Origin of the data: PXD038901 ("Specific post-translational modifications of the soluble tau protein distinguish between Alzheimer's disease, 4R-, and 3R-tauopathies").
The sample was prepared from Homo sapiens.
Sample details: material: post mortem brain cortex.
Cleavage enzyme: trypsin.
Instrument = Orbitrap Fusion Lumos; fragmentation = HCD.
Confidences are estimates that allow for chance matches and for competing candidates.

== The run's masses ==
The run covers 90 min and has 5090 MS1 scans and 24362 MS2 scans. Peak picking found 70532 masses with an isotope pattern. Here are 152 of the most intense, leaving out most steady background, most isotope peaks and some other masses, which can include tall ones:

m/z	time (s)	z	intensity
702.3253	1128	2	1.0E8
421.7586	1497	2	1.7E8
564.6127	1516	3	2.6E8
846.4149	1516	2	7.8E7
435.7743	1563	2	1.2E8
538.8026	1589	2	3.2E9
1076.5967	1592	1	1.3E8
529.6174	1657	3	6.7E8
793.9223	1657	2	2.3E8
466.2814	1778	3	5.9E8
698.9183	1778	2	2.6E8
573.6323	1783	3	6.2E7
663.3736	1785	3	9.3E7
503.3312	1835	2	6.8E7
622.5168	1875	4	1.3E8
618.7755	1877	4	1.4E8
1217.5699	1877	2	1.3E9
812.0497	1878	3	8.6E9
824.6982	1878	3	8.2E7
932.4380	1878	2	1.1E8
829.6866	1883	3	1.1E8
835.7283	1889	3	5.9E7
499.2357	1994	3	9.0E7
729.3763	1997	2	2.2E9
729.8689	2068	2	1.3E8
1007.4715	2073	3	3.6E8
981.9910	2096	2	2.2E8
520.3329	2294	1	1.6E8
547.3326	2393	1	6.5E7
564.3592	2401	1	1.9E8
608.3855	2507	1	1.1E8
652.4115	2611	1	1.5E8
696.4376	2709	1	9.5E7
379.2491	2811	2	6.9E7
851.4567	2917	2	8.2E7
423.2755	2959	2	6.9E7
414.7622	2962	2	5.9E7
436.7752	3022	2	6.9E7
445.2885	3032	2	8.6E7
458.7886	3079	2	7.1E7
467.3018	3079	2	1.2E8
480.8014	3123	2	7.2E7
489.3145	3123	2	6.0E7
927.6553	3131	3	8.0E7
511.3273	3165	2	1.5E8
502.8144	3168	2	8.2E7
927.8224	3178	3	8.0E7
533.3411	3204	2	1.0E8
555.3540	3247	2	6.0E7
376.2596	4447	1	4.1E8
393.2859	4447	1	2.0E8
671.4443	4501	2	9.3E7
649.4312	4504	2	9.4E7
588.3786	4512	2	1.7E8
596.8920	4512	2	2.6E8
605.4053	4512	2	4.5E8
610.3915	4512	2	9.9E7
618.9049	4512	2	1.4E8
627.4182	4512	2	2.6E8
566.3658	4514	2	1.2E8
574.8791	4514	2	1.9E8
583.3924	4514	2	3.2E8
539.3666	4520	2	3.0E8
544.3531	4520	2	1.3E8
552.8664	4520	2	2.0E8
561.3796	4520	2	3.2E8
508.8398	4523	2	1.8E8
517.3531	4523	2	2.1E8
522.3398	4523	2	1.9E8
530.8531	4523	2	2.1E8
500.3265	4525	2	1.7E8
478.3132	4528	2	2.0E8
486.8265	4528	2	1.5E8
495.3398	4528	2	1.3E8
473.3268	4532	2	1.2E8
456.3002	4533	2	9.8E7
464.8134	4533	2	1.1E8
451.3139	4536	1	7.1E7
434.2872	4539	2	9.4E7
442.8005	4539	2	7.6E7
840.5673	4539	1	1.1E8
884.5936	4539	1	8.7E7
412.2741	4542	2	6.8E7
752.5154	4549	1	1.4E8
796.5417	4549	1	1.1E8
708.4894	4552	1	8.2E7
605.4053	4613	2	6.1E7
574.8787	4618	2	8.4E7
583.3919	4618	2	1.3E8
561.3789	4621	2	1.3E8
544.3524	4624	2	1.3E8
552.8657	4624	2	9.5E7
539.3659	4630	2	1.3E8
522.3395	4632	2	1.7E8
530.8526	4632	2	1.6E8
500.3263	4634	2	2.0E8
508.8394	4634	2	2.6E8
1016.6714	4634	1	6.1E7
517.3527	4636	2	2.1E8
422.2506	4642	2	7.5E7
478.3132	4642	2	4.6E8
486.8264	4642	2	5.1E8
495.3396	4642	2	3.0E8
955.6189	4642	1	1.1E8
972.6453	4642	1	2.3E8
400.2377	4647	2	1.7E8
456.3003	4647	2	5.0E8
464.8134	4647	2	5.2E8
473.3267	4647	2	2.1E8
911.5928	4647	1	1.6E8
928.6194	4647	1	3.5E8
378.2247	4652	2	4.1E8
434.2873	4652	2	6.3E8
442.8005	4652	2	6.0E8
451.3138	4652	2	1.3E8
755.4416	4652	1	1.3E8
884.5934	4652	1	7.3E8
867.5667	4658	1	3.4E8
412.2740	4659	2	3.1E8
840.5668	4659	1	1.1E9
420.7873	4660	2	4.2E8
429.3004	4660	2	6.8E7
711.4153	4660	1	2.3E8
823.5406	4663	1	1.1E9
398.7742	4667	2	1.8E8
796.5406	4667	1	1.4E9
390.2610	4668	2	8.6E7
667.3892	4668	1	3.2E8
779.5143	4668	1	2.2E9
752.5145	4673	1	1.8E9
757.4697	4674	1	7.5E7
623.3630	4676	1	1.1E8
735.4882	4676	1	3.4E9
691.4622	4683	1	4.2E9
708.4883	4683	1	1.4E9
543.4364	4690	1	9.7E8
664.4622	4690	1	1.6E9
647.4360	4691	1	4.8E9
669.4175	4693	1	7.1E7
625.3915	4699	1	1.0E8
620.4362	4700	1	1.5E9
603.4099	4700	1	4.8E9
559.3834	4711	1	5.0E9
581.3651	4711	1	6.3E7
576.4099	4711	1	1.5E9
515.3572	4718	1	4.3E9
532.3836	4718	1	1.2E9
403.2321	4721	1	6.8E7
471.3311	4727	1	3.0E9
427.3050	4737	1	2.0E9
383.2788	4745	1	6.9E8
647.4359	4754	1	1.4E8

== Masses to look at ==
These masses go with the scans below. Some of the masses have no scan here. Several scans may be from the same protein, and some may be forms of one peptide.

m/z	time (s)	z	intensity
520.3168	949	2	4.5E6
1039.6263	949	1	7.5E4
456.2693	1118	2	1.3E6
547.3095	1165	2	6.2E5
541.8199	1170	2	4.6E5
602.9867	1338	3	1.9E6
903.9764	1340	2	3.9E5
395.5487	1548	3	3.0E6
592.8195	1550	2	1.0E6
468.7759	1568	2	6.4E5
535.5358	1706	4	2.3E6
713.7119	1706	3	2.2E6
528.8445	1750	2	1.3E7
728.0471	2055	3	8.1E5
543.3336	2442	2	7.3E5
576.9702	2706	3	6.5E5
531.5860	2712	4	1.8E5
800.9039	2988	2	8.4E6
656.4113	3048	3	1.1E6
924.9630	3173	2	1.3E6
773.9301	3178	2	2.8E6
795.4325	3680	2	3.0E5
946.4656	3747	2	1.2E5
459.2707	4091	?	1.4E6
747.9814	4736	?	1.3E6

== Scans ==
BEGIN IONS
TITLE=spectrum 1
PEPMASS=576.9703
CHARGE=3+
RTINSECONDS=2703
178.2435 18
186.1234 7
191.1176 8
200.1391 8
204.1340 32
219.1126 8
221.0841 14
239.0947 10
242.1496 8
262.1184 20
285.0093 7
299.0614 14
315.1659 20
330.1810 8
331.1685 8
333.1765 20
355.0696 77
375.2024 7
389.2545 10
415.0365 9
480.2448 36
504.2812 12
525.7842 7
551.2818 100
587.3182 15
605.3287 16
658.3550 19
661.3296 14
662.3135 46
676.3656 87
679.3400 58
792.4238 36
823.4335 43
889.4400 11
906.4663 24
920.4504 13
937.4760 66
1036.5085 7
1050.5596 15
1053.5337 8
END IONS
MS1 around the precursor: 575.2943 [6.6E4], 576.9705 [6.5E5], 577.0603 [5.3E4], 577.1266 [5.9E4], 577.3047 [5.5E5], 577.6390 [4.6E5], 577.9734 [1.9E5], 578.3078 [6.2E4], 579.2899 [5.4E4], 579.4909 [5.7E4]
Fragment matches:
y2 +GK 204.1340
y3 +E 333.1765
y4 +F 480.2448
y5 +A 551.2818
y6 +Q 679.3400
y7 +L 792.4238
y8 +N 906.4663
y9 +F 1053.5337
b3 +KFL 389.2545
b4 +D 504.2812
b5 +T 605.3287
b6 +A 676.3656
b7 +F 823.4335
b8 +N 937.4760
b9 +L 1050.5596
b9^2+ 525.7842
y3-18 315.1659
y6-18 661.3296
y6-17 662.3135
y6-18^2+ 331.1685
y8-17 889.4400
y9-17 1036.5085
b3-18^2+ 186.1234
b5-18 587.3182
b6-18 658.3550
b8-17 920.4504
internal AF-28 191.1176
internal AF 219.1126
internal LQ 242.1496
internal FN 262.1184
internal FNL 375.2024
Candidates, best first:
#1 KFLDTAFNLQAFEGK, probability 99%
Protein: 2-oxoglutarate dehydrogenase-like, mitochondrial (OGDHL, Q9ULD0)

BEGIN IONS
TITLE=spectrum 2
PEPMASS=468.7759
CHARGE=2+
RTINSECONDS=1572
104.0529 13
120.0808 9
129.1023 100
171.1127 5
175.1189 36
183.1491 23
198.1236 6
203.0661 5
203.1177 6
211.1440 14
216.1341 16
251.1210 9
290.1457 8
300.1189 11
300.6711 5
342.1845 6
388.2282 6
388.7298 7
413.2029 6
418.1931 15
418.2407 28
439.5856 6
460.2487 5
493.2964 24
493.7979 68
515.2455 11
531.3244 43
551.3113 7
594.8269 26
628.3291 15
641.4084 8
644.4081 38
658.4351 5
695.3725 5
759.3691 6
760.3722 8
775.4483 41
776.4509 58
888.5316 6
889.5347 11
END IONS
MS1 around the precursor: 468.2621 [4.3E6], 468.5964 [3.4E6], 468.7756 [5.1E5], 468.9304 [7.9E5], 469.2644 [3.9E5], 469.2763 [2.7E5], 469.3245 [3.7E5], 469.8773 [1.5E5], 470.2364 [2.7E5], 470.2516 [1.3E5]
Fragment matches:
y1 +R 175.1189
y5 658.4351
y5-17 641.4084
a2 251.1210
imm(M) 104.0529
imm(F) 120.0808
Candidates, best first:
#1 FMTILRR, probability 40%
Protein: 2-oxoglutarate dehydrogenase-like, mitochondrial (OGDHL, Q9ULD0), if the peptide is right
Likely also present: SKSDPIMLLKDR (3+, m/z 468.26): b2 216.1341, y2 290.1457, b4 418.1931, y3 418.2407, b5 515.2455, y4 531.3244, b6 628.3291, y5 644.4081, b7 759.3691, y6 775.4483, y7 888.5316

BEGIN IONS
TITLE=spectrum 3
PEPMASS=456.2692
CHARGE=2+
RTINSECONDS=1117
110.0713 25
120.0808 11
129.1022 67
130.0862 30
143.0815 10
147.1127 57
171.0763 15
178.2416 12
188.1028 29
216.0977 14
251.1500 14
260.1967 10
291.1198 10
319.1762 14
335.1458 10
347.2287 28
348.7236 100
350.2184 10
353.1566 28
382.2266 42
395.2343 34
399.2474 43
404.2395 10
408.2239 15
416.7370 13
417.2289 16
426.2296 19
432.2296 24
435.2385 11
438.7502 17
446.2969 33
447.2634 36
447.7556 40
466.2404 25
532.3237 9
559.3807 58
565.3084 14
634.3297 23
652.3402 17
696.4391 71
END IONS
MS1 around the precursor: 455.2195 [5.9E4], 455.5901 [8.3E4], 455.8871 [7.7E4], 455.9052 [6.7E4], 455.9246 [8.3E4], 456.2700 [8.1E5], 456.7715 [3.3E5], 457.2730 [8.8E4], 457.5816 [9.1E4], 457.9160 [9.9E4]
Fragment matches:
y1 +K 147.1127
y2 +L 260.1967
y3 +S 347.2287
y4 +V 446.2969
y5 +L 559.3807
y6 +H 696.4391
y6^2+ 348.7236
y7^2+ +T 399.2474
b2 +NT 216.0977
b3 +H 353.1566
b4 +L 466.2404
b5 +V 565.3084
b6 +S 652.3402
y1-18 129.1022
y1-17 130.0862
b3-18 335.1458
b6-18 634.3297
a2 188.1028
prec-18^2+ 447.2634
prec-17^2+ 447.7556
internal HL 251.1500
internal HLV 350.2184
imm(H) 110.0713
Candidates, best first:
#1 NTHLVSLK, probability 99%
Protein: 2-oxoglutarate dehydrogenase-like, mitochondrial (OGDHL, Q9ULD0)

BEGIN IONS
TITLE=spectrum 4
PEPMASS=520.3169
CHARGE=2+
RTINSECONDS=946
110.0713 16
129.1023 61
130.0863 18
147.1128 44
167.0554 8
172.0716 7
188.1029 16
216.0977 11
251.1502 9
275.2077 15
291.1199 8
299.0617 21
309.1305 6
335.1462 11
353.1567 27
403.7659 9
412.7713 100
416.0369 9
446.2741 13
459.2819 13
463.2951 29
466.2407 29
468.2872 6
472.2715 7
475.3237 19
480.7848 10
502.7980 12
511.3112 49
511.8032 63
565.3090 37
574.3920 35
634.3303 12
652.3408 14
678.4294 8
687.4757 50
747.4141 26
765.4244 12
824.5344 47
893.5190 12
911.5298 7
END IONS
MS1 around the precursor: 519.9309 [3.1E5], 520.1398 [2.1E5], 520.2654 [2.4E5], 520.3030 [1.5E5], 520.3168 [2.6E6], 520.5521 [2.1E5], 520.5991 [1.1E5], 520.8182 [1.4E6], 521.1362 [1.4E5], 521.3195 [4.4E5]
Relative to scan 3, this peptide measures about 128.10 Da heavier. The peaks in common include scan 3's b2, b3, b4, b5, b6 and y1. Shifted by that mass, divided by the ion's charge: that scan's y3 to 475.3237 (y4 here), y4 to 574.3920 (y5 here), y5 to 687.4757 (y6 here), y6 to 824.5344 (y7 here), y6^2+ to 412.7713 (y7^2+ here).
Fragment matches:
y1 +K 147.1128
y2 +K 275.2077
y4 +SL 475.3237
y5 +V 574.3920
y6 +L 687.4757
y7 +H 824.5344
y7^2+ 412.7713
y8^2+ +T 463.2951
b2 +NT 216.0977
b3 +H 353.1567
b4 +L 466.2407
b5 +V 565.3090
b6 +S 652.3408
b7 +L 765.4244
b8 +K 893.5190
y1-18 129.1023
y1-17 130.0863
y7-18^2+ 403.7659
b3-18 335.1462
b6-18 634.3303
b7-18 747.4141
a2 188.1029
prec-18^2+ 511.3112
prec-17^2+ 511.8032
internal HL 251.1502
imm(H) 110.0713
Candidates, best first:
#1 NTHLVSLKK, probability 99%
Protein: 2-oxoglutarate dehydrogenase-like, mitochondrial (OGDHL, Q9ULD0)

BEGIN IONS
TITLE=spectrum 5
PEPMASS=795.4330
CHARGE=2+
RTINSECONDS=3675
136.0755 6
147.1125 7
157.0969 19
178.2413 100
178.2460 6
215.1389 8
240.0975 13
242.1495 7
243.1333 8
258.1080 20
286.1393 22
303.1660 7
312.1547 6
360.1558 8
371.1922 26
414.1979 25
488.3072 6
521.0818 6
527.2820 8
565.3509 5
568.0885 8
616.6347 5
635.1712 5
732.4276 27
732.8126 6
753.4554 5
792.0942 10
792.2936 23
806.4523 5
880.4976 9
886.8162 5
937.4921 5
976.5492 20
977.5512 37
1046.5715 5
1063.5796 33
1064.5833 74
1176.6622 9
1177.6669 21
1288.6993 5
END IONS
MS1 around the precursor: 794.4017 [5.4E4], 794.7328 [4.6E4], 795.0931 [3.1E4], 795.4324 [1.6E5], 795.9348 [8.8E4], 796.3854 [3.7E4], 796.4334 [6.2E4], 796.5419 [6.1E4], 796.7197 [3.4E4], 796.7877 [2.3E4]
Fragment matches:
y1 +K 147.1125
y4 +DLI 488.3072
y6 +PF 732.4276
y8 +PF 976.5492
y9 +S 1063.5796
y10 +I 1176.6622
b1 +[Carbamyl]-L 157.0969
b2 +E 286.1393
b3 +Q 414.1979
b4 +I 527.2820
internal PFD 360.1558
internal EQI 371.1922
Candidates, best first:
#1 [Carbamyl]-LEQISPFPFDLIK, probability 90%
Protein: 2-oxoglutarate dehydrogenase-like, mitochondrial (OGDHL, Q9ULD0)

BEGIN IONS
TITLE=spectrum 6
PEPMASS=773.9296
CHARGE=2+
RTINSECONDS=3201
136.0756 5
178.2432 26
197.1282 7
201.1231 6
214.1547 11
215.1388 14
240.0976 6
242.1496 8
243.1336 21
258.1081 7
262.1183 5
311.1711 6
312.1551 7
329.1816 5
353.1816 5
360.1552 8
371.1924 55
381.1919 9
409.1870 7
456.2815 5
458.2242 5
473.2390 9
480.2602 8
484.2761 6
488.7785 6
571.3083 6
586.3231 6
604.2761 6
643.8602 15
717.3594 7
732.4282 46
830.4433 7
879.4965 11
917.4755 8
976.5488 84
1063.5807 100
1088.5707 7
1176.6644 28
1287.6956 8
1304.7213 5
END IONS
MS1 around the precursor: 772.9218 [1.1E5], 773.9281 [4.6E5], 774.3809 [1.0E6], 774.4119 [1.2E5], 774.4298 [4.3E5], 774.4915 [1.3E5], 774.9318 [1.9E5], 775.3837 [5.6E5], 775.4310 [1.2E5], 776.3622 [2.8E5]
Relative to scan 5, the neutral mass is about 43.01 Da lighter. Recurring here: scan 5's y6, y8, y9 and y10. Shifted by that mass: scan 5's b2 to 243.1336, b3 to 371.1924, b4 to 484.2761.
Fragment matches:
y6 732.4282
y7 +F 879.4965
y8 +P 976.5488
y8^2+ 488.7785
y9 +S 1063.5807
y10 +I 1176.6644
y11 +Q 1304.7213
b2 +LE 243.1336
b3 +Q 371.1924
b4 +I 484.2761
b5 +S 571.3083
y8-17^2+ 480.2602
y11-17 1287.6956
y11-18^2+ 643.8602
b3-18 353.1816
a2 215.1388
a4 456.2815
internal IS 201.1231
internal QI-28 214.1547
internal EQ-18 240.0976
internal QI 242.1496
internal EQ 258.1081
internal QIS-18 311.1711
internal QIS 329.1816
internal PFD 360.1552
internal EQIS 458.2242
internal PFDL 473.2390
internal PFDLI 586.3231
internal PFPFD 604.2761
internal PFPFDL 717.3594
Candidates, best first:
#1 LEQISPFPFDLIK, probability 99%
Protein: 2-oxoglutarate dehydrogenase-like, mitochondrial (OGDHL, Q9ULD0)

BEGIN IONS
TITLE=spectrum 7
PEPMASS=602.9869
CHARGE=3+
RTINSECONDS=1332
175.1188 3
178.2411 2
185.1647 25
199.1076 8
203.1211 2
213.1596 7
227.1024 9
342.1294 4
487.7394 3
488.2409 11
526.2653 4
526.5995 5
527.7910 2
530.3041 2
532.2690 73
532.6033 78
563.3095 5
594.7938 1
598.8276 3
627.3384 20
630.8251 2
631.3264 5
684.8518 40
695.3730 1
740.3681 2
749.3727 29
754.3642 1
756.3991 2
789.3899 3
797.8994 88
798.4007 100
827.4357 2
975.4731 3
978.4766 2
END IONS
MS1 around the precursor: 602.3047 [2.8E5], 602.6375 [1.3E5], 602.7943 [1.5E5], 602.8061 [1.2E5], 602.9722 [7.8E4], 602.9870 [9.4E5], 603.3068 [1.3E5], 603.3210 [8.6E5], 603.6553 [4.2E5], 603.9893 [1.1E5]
Fragment matches:
y1 +R 175.1188
y4 +QVQ 530.3041
y6 +PE 756.3991
y7 +A 827.4357
y9^2+ +AR 527.7910
y10^2+ +A 563.3095
y11^2+ +A 598.8276
y12^2+ +G 627.3384
y13^2+ +D 684.8518
y14^2+ +E 749.3727
y15^2+ +P 797.8994
y15^3+ 532.2690
b2 +VI 213.1596
y14-18^2+ 740.3681
y15-17^2+ 789.3899
a2 185.1647
internal PE-28 199.1076
internal PE 227.1024
internal PED 342.1294
y15^3+ iso1 532.6033
y15^2+ iso1 798.4007
Candidates, best first:
#1 VIPEDGAAARAPEQVQR, probability 99%
Protein: 2-oxoglutarate dehydrogenase-like, mitochondrial (OGDHL, Q9ULD0)

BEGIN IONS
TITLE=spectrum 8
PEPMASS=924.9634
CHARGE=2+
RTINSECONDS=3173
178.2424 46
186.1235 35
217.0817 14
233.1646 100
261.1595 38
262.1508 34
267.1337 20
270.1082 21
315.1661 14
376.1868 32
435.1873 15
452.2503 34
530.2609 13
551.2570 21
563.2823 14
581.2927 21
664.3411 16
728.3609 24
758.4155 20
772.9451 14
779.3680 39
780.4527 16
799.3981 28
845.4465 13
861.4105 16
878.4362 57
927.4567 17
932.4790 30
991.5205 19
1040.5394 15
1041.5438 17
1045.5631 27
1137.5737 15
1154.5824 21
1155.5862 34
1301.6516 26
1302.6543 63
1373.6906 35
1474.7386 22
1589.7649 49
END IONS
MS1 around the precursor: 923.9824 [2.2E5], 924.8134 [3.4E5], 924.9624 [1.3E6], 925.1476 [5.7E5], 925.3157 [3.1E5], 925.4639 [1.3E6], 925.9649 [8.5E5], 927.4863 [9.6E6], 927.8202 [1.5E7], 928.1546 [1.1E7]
Fragment matches:
y2 +TF 267.1337
y4 +GK 452.2503
y5 +E 581.2927
y6 +F 728.3609
y7 +A 799.3981
y8 +Q 927.4567
y9 +L 1040.5394
y10 +N 1154.5824
y11 +F 1301.6516
b2 +FL 261.1595
b3 +D 376.1868
y5-18 563.2823
b5-18 530.2609
a2 233.1646
internal EGK 315.1661
internal DTAF 435.1873
y9 iso1 1041.5438
Candidates, best first:
#1 FLDTAFNLQAFEGKTF, probability 99%
Protein: 2-oxoglutarate dehydrogenase-like, mitochondrial (OGDHL, Q9ULD0)

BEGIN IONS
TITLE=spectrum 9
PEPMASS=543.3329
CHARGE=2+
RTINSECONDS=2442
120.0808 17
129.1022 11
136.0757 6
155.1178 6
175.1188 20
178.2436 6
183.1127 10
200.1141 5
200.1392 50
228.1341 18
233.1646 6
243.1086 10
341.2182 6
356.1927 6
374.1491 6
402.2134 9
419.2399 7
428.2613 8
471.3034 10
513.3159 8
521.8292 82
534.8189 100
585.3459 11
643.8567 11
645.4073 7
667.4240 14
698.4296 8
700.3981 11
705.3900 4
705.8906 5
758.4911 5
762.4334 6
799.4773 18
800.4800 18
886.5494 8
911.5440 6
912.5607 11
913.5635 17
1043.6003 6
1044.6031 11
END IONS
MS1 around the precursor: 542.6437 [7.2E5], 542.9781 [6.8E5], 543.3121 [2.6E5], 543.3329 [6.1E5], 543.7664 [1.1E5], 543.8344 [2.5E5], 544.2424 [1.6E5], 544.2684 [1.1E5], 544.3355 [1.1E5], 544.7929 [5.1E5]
Fragment matches:
y1 +R 175.1188
y3 +PF 419.2399
y5 +LL 645.4073
y6 +I 758.4911
y7 +Q 886.5494
b1 +[Carbamyl]-R 200.1141
b5 667.4240
b7 +PF 911.5440
y3-17 402.2134
prec-17^2+ 534.8189
imm(F) 120.0808
Candidates, best first:
#1 [Carbamyl]-RQILLPFR, probability 85%
Protein: 2-oxoglutarate dehydrogenase-like, mitochondrial (OGDHL, Q9ULD0) (or a close relative)

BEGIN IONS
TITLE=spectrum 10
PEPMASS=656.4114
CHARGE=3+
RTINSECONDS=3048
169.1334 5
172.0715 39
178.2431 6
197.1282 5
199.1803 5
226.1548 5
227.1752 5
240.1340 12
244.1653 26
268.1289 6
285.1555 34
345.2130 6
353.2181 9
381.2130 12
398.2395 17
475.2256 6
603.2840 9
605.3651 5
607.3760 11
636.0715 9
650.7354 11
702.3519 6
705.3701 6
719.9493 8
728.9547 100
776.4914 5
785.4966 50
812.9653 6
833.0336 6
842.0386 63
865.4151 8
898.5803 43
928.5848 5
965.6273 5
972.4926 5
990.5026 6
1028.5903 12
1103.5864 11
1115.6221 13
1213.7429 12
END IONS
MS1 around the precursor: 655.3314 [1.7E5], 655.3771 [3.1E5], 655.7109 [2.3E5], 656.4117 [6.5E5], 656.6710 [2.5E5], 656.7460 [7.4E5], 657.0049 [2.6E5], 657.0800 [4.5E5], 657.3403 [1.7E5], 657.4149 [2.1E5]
Fragment matches:
y2 +PK 244.1653
y3 +T 345.2130
y5 +IF 605.3651
y8 +PLI 928.5848
y12^2+ 728.9547
y13^2+ +L 785.4966
y14^2+ +L 842.0386
y15^2+ +I 898.5803
b1 +[Carbamyl]-Q 172.0715
b2 +I 285.1555
b3 +L 398.2395
y2-18 226.1548
y12-18^2+ 719.9493
y13-18^2+ 776.4914
y14-18^2+ 833.0336
b2-17 268.1289
b3-17 381.2130
prec-17^3+ 650.7354
internal IL-28 199.1803
internal IL 227.1752
Candidates, best first:
#1 [Carbamyl]-QILLPFRKPLIIFTPK, probability 85%
Protein: 2-oxoglutarate dehydrogenase-like, mitochondrial (OGDHL, Q9ULD0) (or a close relative)

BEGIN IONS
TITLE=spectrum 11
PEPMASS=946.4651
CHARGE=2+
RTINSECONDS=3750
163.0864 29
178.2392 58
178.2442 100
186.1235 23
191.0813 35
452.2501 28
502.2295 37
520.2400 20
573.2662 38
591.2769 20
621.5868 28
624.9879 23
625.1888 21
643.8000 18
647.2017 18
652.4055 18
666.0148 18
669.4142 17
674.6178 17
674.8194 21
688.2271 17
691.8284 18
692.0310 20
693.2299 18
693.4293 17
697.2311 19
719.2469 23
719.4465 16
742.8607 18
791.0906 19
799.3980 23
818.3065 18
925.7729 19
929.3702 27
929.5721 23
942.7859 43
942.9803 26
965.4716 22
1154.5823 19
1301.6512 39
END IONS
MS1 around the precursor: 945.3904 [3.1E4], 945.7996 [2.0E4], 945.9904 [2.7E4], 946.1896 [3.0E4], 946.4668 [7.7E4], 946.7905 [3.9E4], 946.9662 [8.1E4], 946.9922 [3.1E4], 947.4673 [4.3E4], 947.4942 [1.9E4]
Fragment matches:
y4 452.2501
y7 +AFE 799.3980
y10 +NLQ 1154.5823
y11 +F 1301.6512
b1 +[Carbamyl]-F 191.0813
b4 +LDT 520.2400
b5 +A 591.2769
b8 +FNL 965.4716
b4-18 502.2295
b5-18 573.2662
a1 163.0864
Candidates, best first:
#1 [Carbamyl]-FLDTAFNLQAFEGKTF, probability 40%
Protein: 2-oxoglutarate dehydrogenase-like, mitochondrial (OGDHL, Q9ULD0), if the peptide is right

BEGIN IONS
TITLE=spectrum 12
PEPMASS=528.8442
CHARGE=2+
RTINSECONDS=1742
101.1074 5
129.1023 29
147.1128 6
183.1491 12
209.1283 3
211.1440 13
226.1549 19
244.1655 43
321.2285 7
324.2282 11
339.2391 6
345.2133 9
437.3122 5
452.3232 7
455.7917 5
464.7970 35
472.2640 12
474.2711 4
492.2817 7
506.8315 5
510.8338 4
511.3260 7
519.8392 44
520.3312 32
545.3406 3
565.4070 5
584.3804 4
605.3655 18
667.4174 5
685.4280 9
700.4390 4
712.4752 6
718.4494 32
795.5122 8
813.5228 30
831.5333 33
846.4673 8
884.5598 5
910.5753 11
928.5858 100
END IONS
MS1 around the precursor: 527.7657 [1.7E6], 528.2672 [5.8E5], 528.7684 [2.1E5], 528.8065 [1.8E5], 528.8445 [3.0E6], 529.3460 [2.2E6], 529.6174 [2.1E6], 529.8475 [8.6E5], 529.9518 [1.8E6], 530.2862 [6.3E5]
Against scan 10, this peptide measures about 910.54 Da lighter. Recurring here: scan 10's y2, y3, y5 and y8.
Fragment matches:
y1 +K 147.1128
y2 +P 244.1655
y3 +T 345.2133
y4 +F 492.2817
y5 +I 605.3655
y6 +I 718.4494
y7 +L 831.5333
y8 +P 928.5858
y8^2+ 464.7970
b2 +KP 226.1549
b3 +L 339.2391
b4 +I 452.3232
b5 +I 565.4070
b6 +F 712.4752
b7 +T 813.5228
b8 +P 910.5753
b8^2+ 455.7917
y1-18 129.1023
y4-18 474.2711
y6-18 700.4390
b2-17 209.1283
b3-18 321.2285
b7-18 795.5122
a1 101.1074
prec-18^2+ 519.8392
prec-17^2+ 520.3312
internal PL-28 183.1491
internal PL 211.1440
internal PLI 324.2282
internal PLII 437.3122
internal PLIIF 584.3804
internal PLIIFT 685.4280
Candidates, best first:
#1 KPLIIFTPK, probability 99%
Protein: 2-oxoglutarate dehydrogenase-like, mitochondrial (OGDHL, Q9ULD0) (or a close relative)

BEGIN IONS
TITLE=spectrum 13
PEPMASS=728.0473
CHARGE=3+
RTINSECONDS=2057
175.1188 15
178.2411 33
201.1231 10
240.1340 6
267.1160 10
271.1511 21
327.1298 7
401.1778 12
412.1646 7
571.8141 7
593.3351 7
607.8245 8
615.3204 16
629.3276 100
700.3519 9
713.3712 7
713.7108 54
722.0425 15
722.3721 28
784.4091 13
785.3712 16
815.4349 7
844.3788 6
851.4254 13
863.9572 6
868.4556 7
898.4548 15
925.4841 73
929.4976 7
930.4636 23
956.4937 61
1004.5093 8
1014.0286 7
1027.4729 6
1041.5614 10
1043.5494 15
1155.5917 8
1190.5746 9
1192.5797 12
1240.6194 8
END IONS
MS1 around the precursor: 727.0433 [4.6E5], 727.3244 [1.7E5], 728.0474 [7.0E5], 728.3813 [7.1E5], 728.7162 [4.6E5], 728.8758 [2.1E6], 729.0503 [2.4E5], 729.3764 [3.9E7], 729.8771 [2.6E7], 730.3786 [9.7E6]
Fragment matches:
y1 +R 175.1188
y6 615.3204
y10 925.4841
y16^2+ 851.4254
y18^2+ +PI 956.4937
b2 +[Carbamyl]-AR 271.1511
b7 929.4976
b9^2+ +GR 571.8141
b10^2+ +D 629.3276
b12^2+ +PA 713.3712
b14^2+ +AA 784.4091
b16^2+ +PA 868.4556
b19^2+ +TGN 1004.5093
b10-17 1240.6194
prec-18^3+ 722.0425
prec-17^3+ 722.3721
internal PAA 240.1340
Candidates, best first:
#1 [Carbamyl]-ARPIWYVGRDPAAAPATGNR, probability 30%
Protein: 2-oxoglutarate dehydrogenase-like, mitochondrial (OGDHL, Q9ULD0), if the peptide is right

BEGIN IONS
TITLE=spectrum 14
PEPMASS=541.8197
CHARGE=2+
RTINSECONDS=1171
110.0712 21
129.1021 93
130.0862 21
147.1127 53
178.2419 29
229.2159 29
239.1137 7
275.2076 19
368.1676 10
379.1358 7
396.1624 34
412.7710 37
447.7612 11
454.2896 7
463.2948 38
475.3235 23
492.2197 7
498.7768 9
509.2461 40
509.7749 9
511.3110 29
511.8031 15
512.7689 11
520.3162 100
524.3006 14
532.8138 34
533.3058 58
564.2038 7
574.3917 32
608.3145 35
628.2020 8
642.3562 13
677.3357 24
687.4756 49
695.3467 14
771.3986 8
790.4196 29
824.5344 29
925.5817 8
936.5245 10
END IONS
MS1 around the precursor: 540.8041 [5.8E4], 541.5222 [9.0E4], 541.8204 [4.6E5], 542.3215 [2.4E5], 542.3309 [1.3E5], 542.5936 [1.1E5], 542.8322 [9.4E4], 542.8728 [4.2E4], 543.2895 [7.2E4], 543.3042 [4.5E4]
Relative to scan 4, this peptide measures about 43.01 Da heavier. Recurring here: that scan's y1, y2, y4, y5, y6, y7, y7^2+ and y8^2+. Moved by the same mass: that scan's b3 to 396.1624, b4 to 509.2461, b5 to 608.3145, b6 to 695.3467, b8 to 936.5245.
Fragment matches:
y1 +K 147.1127
y2 +K 275.2076
y4 +SL 475.3235
y5 +V 574.3917
y6 +L 687.4756
y7 +H 824.5344
y7^2+ 412.7710
y8 +T 925.5817
y8^2+ 463.2948
b3 +[Carbamyl]-NTH 396.1624
b4 +L 509.2461
b5 +V 608.3145
b6 +S 695.3467
b8 +LK 936.5245
y1-18 129.1021
y1-17 130.0862
y8-18^2+ 454.2896
b3-17 379.1358
b4-17 492.2197
b6-18 677.3357
b7-18 790.4196
a3 368.1676
prec-18^2+ 532.8138
prec-17^2+ 533.3058
internal TH 239.1137
imm(H) 110.0712
Candidates, best first:
#1 [Carbamyl]-NTHLVSLKK, probability 75%
Protein: 2-oxoglutarate dehydrogenase-like, mitochondrial (OGDHL, Q9ULD0), if the peptide is right

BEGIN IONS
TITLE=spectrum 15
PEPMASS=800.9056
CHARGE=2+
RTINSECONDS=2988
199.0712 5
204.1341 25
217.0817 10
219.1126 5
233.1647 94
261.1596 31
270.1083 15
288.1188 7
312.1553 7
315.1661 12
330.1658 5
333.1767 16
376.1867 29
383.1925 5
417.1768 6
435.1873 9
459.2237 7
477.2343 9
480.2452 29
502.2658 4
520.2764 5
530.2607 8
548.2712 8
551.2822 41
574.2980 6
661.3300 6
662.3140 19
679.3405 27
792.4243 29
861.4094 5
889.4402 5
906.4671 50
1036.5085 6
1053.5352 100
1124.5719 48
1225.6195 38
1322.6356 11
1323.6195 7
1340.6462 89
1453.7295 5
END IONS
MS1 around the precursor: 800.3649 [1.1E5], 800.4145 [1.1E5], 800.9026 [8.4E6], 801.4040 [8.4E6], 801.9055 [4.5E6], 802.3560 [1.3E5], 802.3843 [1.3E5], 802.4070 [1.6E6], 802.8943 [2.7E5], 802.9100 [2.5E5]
Compared with scan 1, this peptide measures about 128.09 Da lighter. Recurring here: that scan's y2, y3, y4, y5, y6, y7, y8 and y9. Shifted by that mass: that scan's b3 to 261.1596 (b2 here), b4 to 376.1867 (b3 here), b5 to 477.2343 (b4 here), b6 to 548.2712 (b5 here).
Fragment matches:
y2 +GK 204.1341
y3 +E 333.1767
y4 +F 480.2452
y5 +A 551.2822
y6 +Q 679.3405
y7 +L 792.4243
y8 +N 906.4671
y9 +F 1053.5352
y10 +A 1124.5719
y11 +T 1225.6195
y12 +D 1340.6462
y13 +L 1453.7295
b2 +FL 261.1596
b3 +D 376.1867
b4 +T 477.2343
b5 +A 548.2712
y3-18 315.1661
y6-18 661.3300
y6-17 662.3140
y8-17 889.4402
y9-17 1036.5085
y12-18 1322.6356
y12-17 1323.6195
b4-18 459.2237
b5-18 530.2607
a2 233.1647
a5 520.2764
internal DT-18 199.0712
internal DT 217.0817
internal AF 219.1126
internal DTA-18 270.1083
internal DTA 288.1188
internal LDT-18 312.1553
internal LDT 330.1658
internal DTAF 435.1873
Candidates, best first:
#1 FLDTAFNLQAFEGK, probability 99%
Protein: 2-oxoglutarate dehydrogenase-like, mitochondrial (OGDHL, Q9ULD0)

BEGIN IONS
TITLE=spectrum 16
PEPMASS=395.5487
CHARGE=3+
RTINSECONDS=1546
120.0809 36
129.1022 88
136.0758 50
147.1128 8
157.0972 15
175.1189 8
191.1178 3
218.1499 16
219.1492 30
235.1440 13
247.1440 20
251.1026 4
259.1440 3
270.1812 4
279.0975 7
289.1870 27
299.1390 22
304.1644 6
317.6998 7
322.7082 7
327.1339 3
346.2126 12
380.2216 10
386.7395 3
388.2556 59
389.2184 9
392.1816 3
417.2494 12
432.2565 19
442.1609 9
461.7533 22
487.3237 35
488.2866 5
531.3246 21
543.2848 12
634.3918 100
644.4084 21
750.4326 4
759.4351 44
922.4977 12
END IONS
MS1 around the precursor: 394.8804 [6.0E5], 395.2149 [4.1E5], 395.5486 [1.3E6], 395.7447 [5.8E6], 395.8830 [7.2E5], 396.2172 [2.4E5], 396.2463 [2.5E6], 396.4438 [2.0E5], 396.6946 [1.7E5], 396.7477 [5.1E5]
Fragment matches:
y1 +R 175.1189
y2 +E 304.1644
y3 +K 432.2565
y4 +V 531.3246
y5 +L 644.4084
y5^2+ 322.7082
y6 +D 759.4351
y6^2+ 380.2216
y7 +Y 922.4977
y7^2+ 461.7533
y8^2+ +Y 543.2848
a2 235.1440
internal YDL 392.1816
internal YYD 442.1609
imm(Y) 136.0758
Candidates, best first:
#1 VYYDLVKER, probability 99%
Protein: 2-oxoglutarate dehydrogenase-like, mitochondrial (OGDHL, Q9ULD0)
Likely also present: GVFVVAAK (2+, m/z 395.74): y1 147.1128, b2 157.0972, y2 218.1499, y3 289.1870, y4 388.2556, y5 487.3237, y6 634.3918

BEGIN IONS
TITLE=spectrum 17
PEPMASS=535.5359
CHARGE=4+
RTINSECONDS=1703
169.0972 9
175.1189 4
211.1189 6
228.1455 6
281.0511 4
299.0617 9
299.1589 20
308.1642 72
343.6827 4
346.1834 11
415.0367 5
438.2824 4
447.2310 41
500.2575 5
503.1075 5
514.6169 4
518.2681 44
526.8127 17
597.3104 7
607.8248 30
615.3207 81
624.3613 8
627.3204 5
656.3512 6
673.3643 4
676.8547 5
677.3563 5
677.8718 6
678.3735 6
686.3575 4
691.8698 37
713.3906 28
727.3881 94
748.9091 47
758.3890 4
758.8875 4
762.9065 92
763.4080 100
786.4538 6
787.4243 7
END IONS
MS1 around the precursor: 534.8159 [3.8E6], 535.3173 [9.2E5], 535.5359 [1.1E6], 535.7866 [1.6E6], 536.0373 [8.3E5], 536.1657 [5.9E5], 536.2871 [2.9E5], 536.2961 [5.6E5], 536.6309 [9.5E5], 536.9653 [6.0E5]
Fragment matches:
y1 +R 175.1189
y3 +GN 346.1834
y4 +T 447.2310
y5 +A 518.2681
y6 +P 615.3207
y6^2+ 308.1642
y7 +A 686.3575
y7^2+ 343.6827
y13^2+ 627.3204
y14^2+ +V 676.8547
y15^2+ +Y 758.3890
b2 +AR 228.1455
b4 +PI 438.2824
b5 +W 624.3613
b6 +Y 787.4243
b10^2+ 607.8248
b11^2+ +P 656.3512
b12^2+ +A 691.8698
b13^2+ +A 727.3881
b14^2+ +A 762.9065
y5-18 500.2575
y6-18 597.3104
y6-18^2+ 299.1589
b2-17 211.1189
internal PA 169.0972
y14^2+ iso1 677.3563
y15^2+ iso1 758.8875
b14^2+ iso1 763.4080
Candidates, best first:
#1 ARPIWYVGRDPAAAPATGNR, probability 99%
Protein: 2-oxoglutarate dehydrogenase-like, mitochondrial (OGDHL, Q9ULD0)

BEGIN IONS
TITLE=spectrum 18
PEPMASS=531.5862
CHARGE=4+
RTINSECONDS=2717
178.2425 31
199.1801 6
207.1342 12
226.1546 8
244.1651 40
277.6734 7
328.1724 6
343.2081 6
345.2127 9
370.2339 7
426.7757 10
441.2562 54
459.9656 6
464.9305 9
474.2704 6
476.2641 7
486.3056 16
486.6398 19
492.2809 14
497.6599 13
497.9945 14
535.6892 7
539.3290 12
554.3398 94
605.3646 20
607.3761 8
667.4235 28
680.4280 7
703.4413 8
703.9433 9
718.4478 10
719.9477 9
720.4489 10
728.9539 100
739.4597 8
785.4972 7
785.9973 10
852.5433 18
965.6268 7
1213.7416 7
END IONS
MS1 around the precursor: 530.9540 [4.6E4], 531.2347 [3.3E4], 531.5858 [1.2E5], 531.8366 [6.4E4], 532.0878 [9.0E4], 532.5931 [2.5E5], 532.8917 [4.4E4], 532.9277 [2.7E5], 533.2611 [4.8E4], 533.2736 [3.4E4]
Compared with scan 10, the neutral mass is about 156.10 Da heavier. The peaks in common include scan 10's y2, y3, y5, y12^2+ and y13^2+. Moved by the same mass: scan 10's b1 to 328.1724 (b2 here), b2 to 441.2562 (b3 here), b3 to 554.3398 (b4 here).
Fragment matches:
y2 +PK 244.1651
y3 +T 345.2127
y4 +F 492.2809
y5 +I 605.3646
y6 +I 718.4478
y11^2+ 680.4280
y12^2+ +P 728.9539
y12^3+ 486.3056
y13^2+ +L 785.4972
b2 +[Carbamyl]-RQ 328.1724
b3 +I 441.2562
b4 +L 554.3398
b4^2+ 277.6734
b5 +L 667.4235
b11^2+ 703.4413
y2-18 226.1546
y4-18 474.2704
y12-18^2+ 719.9477
internal PFRKPL 739.4597
y12^3+ iso1 486.6398
b11^2+ iso1 703.9433
y12-18^2+ iso1 720.4489
y13^2+ iso1 785.9973
Candidates, best first:
#1 [Carbamyl]-RQILLPFRKPLIIFTPK, probability 85%
Protein: 2-oxoglutarate dehydrogenase-like, mitochondrial (OGDHL, Q9ULD0) (or a close relative)

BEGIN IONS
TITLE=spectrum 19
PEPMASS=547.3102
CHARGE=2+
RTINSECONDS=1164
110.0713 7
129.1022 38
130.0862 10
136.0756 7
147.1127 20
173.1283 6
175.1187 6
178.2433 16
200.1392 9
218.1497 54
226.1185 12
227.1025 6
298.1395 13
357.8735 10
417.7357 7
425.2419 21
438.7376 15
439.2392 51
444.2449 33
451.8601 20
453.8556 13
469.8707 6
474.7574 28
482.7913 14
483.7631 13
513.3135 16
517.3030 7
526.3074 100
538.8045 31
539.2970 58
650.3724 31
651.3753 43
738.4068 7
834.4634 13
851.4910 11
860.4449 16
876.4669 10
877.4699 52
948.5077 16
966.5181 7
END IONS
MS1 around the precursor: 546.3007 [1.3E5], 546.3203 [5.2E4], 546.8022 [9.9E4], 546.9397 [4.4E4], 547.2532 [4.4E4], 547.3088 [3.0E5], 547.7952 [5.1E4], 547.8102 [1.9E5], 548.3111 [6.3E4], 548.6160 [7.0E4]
Fragment matches:
y1 +K 147.1127
y2 +A 218.1497
y4 +PE 444.2449
b4 513.3135
b5 +H 650.3724
b7 +PE 876.4669
b7^2+ 438.7376
y1-18 129.1022
y1-17 130.0862
y2-18 200.1392
b2-18 226.1185
internal PEA 298.1395
imm(H) 110.0713
Candidates, best first:
#1 [Carbamyl]-SLLRHPEAK, probability 90%
Protein: 2-oxoglutarate dehydrogenase-like, mitochondrial (OGDHL, Q9ULD0)

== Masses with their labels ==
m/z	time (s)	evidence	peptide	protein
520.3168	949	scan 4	NTHLVSLKK	OGDHL
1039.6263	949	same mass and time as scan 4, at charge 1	NTHLVSLKK	OGDHL
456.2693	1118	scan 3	NTHLVSLK	OGDHL
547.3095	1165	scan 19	[Carbamyl]-SLLRHPEAK	OGDHL
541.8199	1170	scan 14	[Carbamyl]-NTHLVSLKK (uncertain)	OGDHL, if the peptide is right
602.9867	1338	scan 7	VIPEDGAAARAPEQVQR	OGDHL
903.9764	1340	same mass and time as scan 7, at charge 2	VIPEDGAAARAPEQVQR	OGDHL
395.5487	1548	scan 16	VYYDLVKER	OGDHL
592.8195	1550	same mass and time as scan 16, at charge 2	VYYDLVKER	OGDHL
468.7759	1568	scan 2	FMTILRR (only a guess)	OGDHL, if the peptide is right
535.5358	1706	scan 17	ARPIWYVGRDPAAAPATGNR	OGDHL
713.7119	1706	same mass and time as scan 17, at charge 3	ARPIWYVGRDPAAAPATGNR	OGDHL
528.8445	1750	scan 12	KPLIIFTPK	OGDHL (or a close relative)
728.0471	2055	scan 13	[Carbamyl]-ARPIWYVGRDPAAAPATGNR (only a guess)	OGDHL, if the peptide is right
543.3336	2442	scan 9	[Carbamyl]-RQILLPFR	OGDHL (or a close relative)
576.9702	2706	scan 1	KFLDTAFNLQAFEGK	OGDHL
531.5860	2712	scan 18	[Carbamyl]-RQILLPFRKPLIIFTPK	OGDHL (or a close relative)
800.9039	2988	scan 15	FLDTAFNLQAFEGK	OGDHL
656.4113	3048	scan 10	[Carbamyl]-QILLPFRKPLIIFTPK	OGDHL (or a close relative)
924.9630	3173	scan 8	FLDTAFNLQAFEGKTF	OGDHL
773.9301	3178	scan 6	LEQISPFPFDLIK	OGDHL
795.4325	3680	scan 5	[Carbamyl]-LEQISPFPFDLIK	OGDHL
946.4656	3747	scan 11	[Carbamyl]-FLDTAFNLQAFEGKTF (only a guess)	OGDHL, if the peptide is right
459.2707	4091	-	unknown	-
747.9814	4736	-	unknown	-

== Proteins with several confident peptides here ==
- Scans 1, 3, 4, 5, 6, 7, 8, 9, 10, 12, 15, 16, 17, 18 and 19: 14 peptides of 2-oxoglutarate dehydrogenase-like, mitochondrial (OGDHL, Q9ULD0). These scans cover residues 830-855, 870-886, 894-902, 916-928 and 966-1010 of its 1010 residues. 4 of the peptides could also come from a close relative. Scans 2, 11, 13 and 14 may belong here too.